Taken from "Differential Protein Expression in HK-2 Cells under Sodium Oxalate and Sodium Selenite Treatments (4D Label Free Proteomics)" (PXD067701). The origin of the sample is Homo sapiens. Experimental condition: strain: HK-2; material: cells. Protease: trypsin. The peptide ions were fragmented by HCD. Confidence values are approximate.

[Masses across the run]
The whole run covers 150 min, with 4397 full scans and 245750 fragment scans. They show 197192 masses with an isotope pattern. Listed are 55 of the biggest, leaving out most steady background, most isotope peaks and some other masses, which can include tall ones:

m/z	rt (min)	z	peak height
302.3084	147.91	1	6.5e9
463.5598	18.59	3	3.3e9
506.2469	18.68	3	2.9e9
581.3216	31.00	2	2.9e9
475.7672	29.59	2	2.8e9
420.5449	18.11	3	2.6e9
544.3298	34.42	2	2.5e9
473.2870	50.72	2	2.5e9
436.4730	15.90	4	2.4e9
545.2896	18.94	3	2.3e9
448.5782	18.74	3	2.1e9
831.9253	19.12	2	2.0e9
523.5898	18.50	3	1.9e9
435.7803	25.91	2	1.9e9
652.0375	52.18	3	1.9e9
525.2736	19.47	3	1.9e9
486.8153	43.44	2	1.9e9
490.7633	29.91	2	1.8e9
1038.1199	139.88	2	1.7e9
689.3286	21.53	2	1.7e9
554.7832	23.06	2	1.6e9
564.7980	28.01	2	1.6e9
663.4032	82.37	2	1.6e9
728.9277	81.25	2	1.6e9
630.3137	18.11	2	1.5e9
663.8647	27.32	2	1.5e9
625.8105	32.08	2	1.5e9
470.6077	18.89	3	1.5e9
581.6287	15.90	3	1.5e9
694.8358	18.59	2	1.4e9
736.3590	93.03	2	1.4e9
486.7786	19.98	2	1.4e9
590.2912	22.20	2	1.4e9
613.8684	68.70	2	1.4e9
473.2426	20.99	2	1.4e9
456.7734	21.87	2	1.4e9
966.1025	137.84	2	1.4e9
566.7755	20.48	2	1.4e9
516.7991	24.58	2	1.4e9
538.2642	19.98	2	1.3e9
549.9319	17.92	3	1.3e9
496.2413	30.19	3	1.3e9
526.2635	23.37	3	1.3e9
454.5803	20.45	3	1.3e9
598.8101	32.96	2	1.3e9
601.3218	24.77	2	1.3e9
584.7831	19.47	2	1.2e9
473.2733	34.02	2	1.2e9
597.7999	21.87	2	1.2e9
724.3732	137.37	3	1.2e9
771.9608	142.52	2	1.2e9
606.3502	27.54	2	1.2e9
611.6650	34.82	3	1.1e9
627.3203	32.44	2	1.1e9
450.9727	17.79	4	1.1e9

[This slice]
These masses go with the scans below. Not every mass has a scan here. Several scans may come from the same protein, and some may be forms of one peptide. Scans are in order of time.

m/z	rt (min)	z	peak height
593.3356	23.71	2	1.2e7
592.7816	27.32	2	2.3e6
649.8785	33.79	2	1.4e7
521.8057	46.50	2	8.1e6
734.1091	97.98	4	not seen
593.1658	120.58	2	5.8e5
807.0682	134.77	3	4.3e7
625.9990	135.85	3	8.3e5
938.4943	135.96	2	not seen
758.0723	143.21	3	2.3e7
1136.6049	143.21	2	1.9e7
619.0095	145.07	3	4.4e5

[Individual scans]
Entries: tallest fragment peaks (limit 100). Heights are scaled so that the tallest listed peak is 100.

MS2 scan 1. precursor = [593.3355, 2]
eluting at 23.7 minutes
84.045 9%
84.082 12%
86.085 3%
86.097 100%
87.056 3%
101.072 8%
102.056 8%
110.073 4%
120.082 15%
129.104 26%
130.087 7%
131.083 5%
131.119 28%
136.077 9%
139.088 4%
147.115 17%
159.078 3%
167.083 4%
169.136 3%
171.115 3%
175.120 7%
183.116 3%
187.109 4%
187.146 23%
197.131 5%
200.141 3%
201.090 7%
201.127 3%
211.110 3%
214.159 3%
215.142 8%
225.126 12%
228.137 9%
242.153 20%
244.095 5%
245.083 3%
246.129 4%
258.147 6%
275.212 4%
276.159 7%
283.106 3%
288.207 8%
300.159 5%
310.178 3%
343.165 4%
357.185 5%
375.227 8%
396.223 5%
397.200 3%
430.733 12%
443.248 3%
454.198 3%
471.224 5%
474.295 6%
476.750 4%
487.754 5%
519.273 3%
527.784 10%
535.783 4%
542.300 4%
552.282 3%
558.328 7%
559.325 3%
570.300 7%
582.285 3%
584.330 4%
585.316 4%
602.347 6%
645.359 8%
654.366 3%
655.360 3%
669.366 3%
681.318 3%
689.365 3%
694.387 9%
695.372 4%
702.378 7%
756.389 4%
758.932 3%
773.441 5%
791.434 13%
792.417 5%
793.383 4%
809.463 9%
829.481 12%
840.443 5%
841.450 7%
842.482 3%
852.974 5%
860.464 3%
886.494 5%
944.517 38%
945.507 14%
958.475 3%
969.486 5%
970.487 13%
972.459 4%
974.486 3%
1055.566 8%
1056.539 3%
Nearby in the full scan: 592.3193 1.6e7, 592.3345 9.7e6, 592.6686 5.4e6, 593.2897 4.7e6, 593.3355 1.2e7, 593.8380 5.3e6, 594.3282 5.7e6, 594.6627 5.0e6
Annotation: y1 +K = 147.115, y2 +E = 276.159, y3 +V = 375.227, y4 +V = 474.295, y5 +Q = 602.347, y8 +GGL = 829.481, y9 +D = 944.517, b2 +LQ = 242.153, b3 +D = 357.185, b5 +GG = 471.224, y1-18 = 129.104, y1-17 = 130.087, y2-18 = 258.147, y5-17 = 585.316, y10-18^2+ = 527.784, b2-17 = 225.126, b5-17 = 454.198, a2 = 214.159, parent-18^2+ = 584.330, internal GGL = 228.137, internal DGGL = 343.165, immonium E-18 = 84.045, immonium K-17 = 84.082, immonium L/I = 86.097, immonium Q = 101.072, immonium E = 102.056
Match: LQDGGLQVVEK - near certain
Source protein: D-3-phosphoglycerate dehydrogenase (PHGDH, O43175)

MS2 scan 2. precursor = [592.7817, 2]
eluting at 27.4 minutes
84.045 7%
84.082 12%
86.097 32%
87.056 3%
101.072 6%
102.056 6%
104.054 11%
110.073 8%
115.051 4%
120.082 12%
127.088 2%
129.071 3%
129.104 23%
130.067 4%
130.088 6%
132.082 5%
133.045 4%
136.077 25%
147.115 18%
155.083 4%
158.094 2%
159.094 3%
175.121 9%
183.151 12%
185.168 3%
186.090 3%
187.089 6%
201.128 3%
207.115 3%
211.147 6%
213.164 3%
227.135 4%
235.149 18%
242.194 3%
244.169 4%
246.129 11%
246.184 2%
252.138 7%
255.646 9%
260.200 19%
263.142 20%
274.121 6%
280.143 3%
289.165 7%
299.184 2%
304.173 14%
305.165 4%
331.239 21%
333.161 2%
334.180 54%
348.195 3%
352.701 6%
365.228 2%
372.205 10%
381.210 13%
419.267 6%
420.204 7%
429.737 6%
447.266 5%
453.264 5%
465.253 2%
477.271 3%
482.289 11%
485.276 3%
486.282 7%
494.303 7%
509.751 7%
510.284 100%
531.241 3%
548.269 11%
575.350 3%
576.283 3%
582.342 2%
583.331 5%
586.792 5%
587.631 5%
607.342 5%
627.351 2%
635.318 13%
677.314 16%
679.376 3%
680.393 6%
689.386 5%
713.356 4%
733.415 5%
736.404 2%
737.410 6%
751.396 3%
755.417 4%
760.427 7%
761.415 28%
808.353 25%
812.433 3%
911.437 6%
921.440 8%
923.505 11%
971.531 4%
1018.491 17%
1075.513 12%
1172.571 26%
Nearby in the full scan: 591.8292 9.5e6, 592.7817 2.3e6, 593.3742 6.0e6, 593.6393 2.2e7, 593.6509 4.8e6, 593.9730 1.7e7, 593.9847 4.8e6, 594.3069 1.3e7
Annotation: y1 +K = 147.115, y2 +L = 260.200, y3 +A = 331.239, y6 +QYE = 751.396, y7 +C(cam) = 911.437, b2 +SW = 274.121, y1-18 = 129.104, y1-17 = 130.088, a2 = 246.129, immonium E-18 = 84.045, immonium K-17 = 84.082, immonium L/I = 86.097, immonium Q = 101.072, immonium E = 102.056, immonium C(cam) = 133.045, immonium Y = 136.077, immonium W = 159.094
Match: SWC(cam)QYEALK - likely
Source protein: Adenosine 3'-phospho 5'-phosphosulfate transporter 1 (SLC35B2, Q8TB61), if the peptide is right

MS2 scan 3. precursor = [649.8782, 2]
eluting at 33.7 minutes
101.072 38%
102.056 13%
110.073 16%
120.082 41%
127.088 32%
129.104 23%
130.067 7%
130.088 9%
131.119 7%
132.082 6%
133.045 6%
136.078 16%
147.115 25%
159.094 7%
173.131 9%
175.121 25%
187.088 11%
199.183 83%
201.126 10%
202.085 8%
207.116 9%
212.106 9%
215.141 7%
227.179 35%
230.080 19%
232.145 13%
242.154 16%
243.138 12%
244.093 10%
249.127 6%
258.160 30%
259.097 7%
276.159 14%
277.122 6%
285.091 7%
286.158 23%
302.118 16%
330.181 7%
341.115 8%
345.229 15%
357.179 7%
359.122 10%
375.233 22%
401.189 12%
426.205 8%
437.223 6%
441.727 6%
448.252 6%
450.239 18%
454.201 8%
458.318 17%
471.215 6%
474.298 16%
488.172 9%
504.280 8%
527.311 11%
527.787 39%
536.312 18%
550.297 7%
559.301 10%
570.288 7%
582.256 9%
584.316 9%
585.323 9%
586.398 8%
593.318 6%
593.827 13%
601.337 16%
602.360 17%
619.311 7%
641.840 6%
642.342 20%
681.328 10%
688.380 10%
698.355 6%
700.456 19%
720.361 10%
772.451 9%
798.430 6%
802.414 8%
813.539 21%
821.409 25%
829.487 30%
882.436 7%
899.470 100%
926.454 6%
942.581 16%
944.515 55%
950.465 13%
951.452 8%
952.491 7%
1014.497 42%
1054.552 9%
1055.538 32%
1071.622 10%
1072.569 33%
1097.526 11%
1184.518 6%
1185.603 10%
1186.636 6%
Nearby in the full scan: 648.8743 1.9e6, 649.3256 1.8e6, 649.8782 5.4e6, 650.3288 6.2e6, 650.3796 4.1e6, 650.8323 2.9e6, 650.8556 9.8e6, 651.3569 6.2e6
Relative to scan 1, this peptide measures about 113.09 Da heavier. Recurring here: that scan's y1, y2, y3, y4, y5, y8 and y9. Moved by the same mass: scan 1's b5 to 584.316 (b6 here).
Annotation: y1 +K = 147.115, y2 +E = 276.159, y3 +V = 375.233, y4 +V = 474.298, y5 +Q = 602.360, y8 +GGL = 829.487, y9 +D = 944.515, y10 +Q = 1072.569, b2 +IL = 227.179, b6 = 584.316, y1-18 = 129.104, y1-17 = 130.088, y5-17 = 585.323, y10-18 = 1054.552, y10-17 = 1055.538, y10-18^2+ = 527.787, a2 = 199.183, internal LQD = 357.179, immonium Q = 101.072, immonium E = 102.056
Match: ILQDGGLQVVEK - near certain
Source protein: D-3-phosphoglycerate dehydrogenase (PHGDH, O43175)
Probable second peptide in the scan: NDEELNKLLGR (2+), giving y1 = 175.121, b2 = 230.080, y2 = 232.145, y3 = 345.229, b3 = 359.122, y4 = 458.318, b4 = 488.172, y6 = 700.456, y7 = 813.539, y8 = 942.581, y9 = 1071.622

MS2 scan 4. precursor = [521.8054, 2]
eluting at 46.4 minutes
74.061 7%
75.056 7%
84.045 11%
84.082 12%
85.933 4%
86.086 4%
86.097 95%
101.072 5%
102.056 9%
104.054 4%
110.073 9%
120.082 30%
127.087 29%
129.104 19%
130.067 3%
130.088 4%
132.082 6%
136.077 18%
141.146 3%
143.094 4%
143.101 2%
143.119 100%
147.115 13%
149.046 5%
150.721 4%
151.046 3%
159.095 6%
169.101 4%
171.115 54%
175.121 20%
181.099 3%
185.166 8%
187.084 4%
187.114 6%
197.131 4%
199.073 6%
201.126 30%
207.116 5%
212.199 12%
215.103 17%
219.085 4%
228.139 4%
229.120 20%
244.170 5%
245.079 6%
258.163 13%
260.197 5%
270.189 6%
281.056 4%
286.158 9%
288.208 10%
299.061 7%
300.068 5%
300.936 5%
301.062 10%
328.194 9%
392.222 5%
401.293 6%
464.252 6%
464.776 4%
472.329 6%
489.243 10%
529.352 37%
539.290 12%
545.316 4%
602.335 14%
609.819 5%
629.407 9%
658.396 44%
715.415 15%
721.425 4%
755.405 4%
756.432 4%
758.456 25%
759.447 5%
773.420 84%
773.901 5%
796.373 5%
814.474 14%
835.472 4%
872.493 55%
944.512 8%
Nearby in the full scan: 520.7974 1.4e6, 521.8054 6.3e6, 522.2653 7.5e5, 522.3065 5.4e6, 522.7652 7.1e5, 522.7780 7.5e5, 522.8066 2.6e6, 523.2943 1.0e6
Annotation: y1 +R = 175.121, y2 +L = 288.208, y3 +L = 401.293, y4 +A = 472.329, y5 +G = 529.352, y6 +E = 658.396, y7 +D = 773.420, y8 +V = 872.493, b2 +GI = 171.115, b8 = 755.405, a2 = 143.119, internal DE = 245.079, immonium E-18 = 84.045, immonium L/I = 86.097, immonium E = 102.056
Match: GIVDEGALLR - near certain
Source protein: D-3-phosphoglycerate dehydrogenase (PHGDH, O43175)

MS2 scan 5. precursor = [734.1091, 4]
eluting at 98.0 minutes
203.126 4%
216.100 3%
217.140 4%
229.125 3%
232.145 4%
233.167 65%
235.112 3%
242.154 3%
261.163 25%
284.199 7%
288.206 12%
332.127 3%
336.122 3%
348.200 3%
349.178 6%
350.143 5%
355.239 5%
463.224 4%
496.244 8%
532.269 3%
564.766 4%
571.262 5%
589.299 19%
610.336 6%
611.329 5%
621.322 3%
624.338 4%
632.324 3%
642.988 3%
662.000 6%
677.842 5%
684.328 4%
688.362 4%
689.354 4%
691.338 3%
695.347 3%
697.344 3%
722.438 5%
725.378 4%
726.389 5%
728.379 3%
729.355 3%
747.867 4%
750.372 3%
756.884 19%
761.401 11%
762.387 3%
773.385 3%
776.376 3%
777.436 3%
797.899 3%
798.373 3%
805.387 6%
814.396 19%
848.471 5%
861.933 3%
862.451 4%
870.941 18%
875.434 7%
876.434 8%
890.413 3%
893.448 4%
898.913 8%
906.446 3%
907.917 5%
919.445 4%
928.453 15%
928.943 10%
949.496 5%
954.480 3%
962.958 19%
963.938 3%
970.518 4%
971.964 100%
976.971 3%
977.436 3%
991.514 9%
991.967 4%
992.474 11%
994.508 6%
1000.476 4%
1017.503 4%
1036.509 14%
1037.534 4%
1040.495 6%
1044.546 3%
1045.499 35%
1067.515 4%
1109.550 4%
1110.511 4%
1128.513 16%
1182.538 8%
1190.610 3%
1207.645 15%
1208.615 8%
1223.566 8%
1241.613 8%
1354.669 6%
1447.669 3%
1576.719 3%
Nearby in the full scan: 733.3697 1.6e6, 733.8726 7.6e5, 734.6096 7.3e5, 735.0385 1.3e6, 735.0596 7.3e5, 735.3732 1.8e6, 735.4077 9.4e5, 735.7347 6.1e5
Annotation: y2 +IR = 288.206, y4 +ED = 532.269, y5 +G = 589.299, y6 +V = 688.362, y10 = 1017.503, y18^2+ = 1000.476, b3 +GLL = 284.199, b4 +A = 355.239, y18-17^2+ = 991.967
Match: GLLALGDYMNVQC(cam)HAC(cam)IGGTNVGEDIR - very likely
Source protein: Eukaryotic initiation factor 4A-III (EIF4A3, P38919)

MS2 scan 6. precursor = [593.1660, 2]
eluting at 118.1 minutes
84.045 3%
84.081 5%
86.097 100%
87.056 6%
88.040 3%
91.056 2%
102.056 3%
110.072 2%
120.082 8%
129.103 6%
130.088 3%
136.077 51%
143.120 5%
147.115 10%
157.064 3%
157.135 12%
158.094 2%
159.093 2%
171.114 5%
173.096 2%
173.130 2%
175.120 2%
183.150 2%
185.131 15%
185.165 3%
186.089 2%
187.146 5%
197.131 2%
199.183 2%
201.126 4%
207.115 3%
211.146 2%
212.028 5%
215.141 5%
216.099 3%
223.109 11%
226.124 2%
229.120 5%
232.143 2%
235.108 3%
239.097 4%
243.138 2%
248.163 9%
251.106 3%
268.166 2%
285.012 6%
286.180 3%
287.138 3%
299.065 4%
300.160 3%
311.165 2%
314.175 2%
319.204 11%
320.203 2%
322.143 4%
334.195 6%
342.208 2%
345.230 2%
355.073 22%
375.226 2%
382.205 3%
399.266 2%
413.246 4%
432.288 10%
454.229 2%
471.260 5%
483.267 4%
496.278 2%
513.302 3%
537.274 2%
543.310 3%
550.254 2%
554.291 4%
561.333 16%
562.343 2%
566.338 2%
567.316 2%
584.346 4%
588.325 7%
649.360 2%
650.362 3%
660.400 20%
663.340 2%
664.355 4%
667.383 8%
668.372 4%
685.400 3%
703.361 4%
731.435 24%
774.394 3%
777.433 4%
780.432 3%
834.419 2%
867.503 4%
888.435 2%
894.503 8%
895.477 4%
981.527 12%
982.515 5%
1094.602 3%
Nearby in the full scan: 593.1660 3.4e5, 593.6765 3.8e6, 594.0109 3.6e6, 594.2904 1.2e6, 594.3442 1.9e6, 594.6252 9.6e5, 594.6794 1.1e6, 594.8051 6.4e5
Annotation: -
Match: unidentified

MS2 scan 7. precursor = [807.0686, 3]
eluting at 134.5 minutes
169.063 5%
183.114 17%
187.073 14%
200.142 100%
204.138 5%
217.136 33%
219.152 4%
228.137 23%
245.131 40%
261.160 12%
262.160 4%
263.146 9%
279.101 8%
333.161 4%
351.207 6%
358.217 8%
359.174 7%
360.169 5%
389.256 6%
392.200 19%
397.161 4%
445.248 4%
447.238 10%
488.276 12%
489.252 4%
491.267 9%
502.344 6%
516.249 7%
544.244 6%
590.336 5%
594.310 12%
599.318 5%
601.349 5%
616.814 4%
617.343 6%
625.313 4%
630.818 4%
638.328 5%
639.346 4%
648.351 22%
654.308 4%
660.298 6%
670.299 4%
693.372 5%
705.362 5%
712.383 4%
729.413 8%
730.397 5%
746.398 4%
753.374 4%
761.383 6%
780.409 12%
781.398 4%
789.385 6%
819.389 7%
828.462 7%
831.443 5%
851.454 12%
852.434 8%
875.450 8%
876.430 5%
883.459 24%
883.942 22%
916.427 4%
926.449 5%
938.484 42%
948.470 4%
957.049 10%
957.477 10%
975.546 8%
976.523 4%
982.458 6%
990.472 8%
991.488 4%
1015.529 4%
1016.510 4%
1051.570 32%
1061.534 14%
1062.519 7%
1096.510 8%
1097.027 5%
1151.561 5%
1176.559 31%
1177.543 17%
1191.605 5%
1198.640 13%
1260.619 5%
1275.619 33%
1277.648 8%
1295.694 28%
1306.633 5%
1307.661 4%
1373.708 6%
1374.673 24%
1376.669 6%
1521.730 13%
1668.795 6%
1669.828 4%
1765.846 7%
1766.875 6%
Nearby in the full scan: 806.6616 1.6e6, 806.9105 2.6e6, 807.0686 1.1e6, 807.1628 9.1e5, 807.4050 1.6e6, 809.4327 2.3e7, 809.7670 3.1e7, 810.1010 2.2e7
Annotation: y3 +NMK = 392.200, y6 +QIF = 780.409, y9 +FWF = 1260.619, y9^2+ = 630.818, b3 +NML = 359.174, b10 = 1306.633, y8-17 = 1096.510
Match: NMLYVLYFDFWFQIFNMK - very likely
Source protein: UDP-glucuronosyltransferase 2B10 (UGT2B10, P36537)

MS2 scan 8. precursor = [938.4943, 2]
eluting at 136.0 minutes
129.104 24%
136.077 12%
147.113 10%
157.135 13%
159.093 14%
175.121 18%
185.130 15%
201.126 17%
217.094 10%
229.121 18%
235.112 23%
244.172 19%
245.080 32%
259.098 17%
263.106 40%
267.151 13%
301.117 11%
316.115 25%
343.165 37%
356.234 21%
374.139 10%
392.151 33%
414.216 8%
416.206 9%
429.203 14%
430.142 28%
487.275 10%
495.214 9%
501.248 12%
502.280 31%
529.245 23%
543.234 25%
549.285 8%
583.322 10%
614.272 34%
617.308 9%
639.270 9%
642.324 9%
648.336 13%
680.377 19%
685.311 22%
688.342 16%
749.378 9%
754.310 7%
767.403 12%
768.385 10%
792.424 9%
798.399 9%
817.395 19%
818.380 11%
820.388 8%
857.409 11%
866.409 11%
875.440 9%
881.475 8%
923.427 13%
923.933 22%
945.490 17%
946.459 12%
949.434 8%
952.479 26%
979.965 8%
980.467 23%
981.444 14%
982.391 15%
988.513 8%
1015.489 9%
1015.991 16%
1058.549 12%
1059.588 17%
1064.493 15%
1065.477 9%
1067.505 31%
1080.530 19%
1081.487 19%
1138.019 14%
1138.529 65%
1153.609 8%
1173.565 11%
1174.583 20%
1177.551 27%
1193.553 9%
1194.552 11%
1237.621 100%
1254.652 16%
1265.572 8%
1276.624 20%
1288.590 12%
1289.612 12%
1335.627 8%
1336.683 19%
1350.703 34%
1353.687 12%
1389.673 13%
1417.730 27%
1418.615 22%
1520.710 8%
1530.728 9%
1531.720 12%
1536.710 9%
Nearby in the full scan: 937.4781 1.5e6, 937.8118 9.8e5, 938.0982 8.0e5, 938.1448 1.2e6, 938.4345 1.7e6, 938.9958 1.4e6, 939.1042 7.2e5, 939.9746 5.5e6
Annotation: y1 +K = 147.113, y7 = 820.388, y8 +E = 949.434, y10 +LD = 1177.551, y11 +V = 1276.624, y12 +L = 1389.673, y13 +M = 1520.710, b2 +AI = 185.130, b3 +K(carb) = 356.234, b4 +M = 487.275, y1-18 = 129.104, y5-17 = 617.308, b5-17 = 583.322, b12-18 = 1353.687, a2 = 157.135
Match: AIK(carb)MLVLDEADEMLNK - toss-up
Source protein: Eukaryotic initiation factor 4A-III (EIF4A3, P38919), if the peptide is right

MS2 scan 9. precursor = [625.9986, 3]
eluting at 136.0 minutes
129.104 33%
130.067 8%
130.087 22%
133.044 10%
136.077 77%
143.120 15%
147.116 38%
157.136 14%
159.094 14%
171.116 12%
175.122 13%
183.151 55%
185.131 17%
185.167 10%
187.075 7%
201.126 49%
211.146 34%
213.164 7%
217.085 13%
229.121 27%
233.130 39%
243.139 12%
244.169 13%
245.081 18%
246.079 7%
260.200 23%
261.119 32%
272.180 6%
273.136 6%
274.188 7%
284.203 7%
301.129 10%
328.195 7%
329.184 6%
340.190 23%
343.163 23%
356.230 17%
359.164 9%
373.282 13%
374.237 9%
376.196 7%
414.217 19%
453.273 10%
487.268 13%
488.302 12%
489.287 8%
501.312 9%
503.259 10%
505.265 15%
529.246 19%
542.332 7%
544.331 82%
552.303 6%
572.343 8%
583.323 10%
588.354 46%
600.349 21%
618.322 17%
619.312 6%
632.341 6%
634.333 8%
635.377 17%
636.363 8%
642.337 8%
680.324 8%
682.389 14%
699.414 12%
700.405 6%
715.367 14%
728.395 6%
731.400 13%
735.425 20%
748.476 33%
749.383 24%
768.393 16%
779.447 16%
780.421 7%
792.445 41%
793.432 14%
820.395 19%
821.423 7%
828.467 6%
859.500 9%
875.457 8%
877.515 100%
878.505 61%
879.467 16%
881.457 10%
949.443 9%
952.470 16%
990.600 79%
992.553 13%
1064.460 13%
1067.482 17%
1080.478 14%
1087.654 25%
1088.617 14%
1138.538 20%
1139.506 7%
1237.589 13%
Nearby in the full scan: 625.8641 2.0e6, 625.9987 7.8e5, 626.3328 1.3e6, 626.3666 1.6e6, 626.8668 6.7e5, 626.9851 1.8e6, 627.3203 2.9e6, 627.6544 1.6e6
Annotation: y3 +LNK = 374.237, y5 +EM = 634.333, y7 +AD = 820.395, y8 +E = 949.443, y9 +D = 1064.460, b2 +AI = 185.131, b3 +K(carb) = 356.230, b4 +M = 487.268, b5 +L = 600.349, b6 +V = 699.414, y1-18 = 129.104, y1-17 = 130.087, b5-17 = 583.323, b6-17 = 682.389, a2 = 157.136
Match: AIK(carb)MLVLDEADEMLNK - long shot; alternatively (carb)-AIKMLVLDEADEMLNK - long shot
The fragments leave the site open.
Source protein: Eukaryotic initiation factor 4A-III (EIF4A3, P38919), if the peptide is right

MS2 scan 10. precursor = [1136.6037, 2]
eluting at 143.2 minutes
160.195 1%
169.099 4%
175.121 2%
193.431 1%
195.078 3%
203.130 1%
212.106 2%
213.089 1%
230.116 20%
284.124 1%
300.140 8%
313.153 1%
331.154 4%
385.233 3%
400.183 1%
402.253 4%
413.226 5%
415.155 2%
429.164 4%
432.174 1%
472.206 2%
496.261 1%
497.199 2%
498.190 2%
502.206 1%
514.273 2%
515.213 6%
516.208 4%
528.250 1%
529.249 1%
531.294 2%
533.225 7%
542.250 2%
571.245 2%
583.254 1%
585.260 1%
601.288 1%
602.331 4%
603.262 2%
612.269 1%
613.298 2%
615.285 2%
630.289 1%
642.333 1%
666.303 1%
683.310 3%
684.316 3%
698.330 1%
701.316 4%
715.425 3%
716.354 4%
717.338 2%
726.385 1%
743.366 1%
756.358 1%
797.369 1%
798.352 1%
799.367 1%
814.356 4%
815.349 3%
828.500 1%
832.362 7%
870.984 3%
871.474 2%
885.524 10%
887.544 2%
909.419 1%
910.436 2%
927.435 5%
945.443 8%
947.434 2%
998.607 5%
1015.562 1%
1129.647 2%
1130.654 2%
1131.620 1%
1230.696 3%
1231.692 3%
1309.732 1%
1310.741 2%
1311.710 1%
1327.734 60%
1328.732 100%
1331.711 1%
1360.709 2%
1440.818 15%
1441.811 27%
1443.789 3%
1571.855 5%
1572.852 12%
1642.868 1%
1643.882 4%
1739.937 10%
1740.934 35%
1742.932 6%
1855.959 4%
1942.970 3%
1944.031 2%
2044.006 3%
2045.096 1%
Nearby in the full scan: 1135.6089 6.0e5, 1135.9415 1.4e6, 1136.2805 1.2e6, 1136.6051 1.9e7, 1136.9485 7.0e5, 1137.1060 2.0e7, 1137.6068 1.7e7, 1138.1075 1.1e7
Annotation: y1 +R = 175.121, y4 +AGV = 402.253, y5 +E = 531.294, y6 +A = 602.331, y7 +L = 715.425, y8 +L = 828.500, y9 +G = 885.524, y10 +I = 998.607, y11 +M = 1129.647, y12 +T = 1230.696, b2 +TQ = 230.116, b5 +TSD = 533.225, b7 +PA = 701.316, b8 +M = 832.362, b9 +L = 945.443, y5-17 = 514.273, y13-18 = 1309.732, b2-18 = 212.106, b2-17 = 213.089, b3-18 = 313.153, b4-18 = 400.183, b5-18 = 515.213, b6-18 = 612.269, b7-18 = 683.310, b8-18 = 814.356, b9-18 = 927.435, internal DPA = 284.124, internal PAM = 300.140, internal PAML = 413.226, internal QTSD = 432.174, y11 M+1 = 1130.654, y12 M+1 = 1231.692
Match: TQTSDPAMLPTMIGLLAEAGVR - near certain
Source protein: D-3-phosphoglycerate dehydrogenase (PHGDH, O43175)

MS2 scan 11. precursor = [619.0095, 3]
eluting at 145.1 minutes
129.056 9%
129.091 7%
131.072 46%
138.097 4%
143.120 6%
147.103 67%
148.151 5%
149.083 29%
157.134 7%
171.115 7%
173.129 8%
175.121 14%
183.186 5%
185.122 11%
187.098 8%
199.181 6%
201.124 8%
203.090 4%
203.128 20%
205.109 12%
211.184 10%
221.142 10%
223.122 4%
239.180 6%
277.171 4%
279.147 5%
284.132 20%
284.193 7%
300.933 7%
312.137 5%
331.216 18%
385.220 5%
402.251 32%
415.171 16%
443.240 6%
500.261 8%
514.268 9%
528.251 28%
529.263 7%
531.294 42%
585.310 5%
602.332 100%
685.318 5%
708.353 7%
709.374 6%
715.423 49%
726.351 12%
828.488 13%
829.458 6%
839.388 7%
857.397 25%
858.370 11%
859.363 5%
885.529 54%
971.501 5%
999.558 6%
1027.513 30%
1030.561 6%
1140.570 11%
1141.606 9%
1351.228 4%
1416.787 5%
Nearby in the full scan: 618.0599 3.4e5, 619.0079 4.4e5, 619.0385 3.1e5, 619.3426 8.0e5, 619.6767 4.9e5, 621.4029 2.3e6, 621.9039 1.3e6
Relative to scan 10, this peptide measures about 417.19 Da lighter. The peaks in common include that scan's y1, y4, y5, y6, y7, y8 and y9. Shifted by that mass: that scan's b7 to 284.132 (b3 here), b8 to 415.171 (b4 here), b9 to 528.251 (b5 here).
Annotation: y1 +R = 175.121, y3 +GV = 331.216, y4 +A = 402.251, y5 +E = 531.294, y6 +A = 602.332, y7 +L = 715.423, y8 +L = 828.488, y9 +G = 885.529, b3 +DPA = 284.132, b4 +M = 415.171, b5 +L = 528.251, b7 +PT = 726.351, b8 +M = 857.397, b10 +IG = 1027.513, b11 +L = 1140.570, y4-17 = 385.220, y5-17 = 514.268, y6-17 = 585.310, b7-18 = 708.353, b8-18 = 839.388, a5 = 500.261, internal IG-28 = 143.120, internal IG = 171.115, internal MLPT = 443.240
Match: DPAMLPTMIGLLAEAGVR - near certain
Source protein: D-3-phosphoglycerate dehydrogenase (PHGDH, O43175)

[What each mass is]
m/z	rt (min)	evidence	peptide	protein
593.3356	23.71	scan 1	LQDGGLQVVEK	PHGDH
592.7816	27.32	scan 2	SWC(cam)QYEALK (uncertain)	SLC35B2, if the peptide is right
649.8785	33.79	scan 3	ILQDGGLQVVEK	PHGDH
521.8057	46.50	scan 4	GIVDEGALLR	PHGDH
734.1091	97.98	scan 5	GLLALGDYMNVQC(cam)HAC(cam)IGGTNVGEDIR	EIF4A3
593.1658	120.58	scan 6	unknown	-
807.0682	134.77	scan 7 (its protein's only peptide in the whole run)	NMLYVLYFDFWFQIFNMK	UGT2B10 (rests on one peptide)
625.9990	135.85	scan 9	AIK(carb)MLVLDEADEMLNK (only a guess)	EIF4A3, if the peptide is right
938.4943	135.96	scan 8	AIK(carb)MLVLDEADEMLNK (only a guess)	EIF4A3, if the peptide is right
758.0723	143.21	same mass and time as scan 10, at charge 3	TQTSDPAMLPTMIGLLAEAGVR	PHGDH
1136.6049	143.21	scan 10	TQTSDPAMLPTMIGLLAEAGVR	PHGDH
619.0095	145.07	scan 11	DPAMLPTMIGLLAEAGVR	PHGDH

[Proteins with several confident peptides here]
- Scans 1, 3, 4, 10 and 11: 5 peptides of D-3-phosphoglycerate dehydrogenase (PHGDH, O43175). These scans cover residues 22-33, 238-247 and 470-491 of its 533 residues.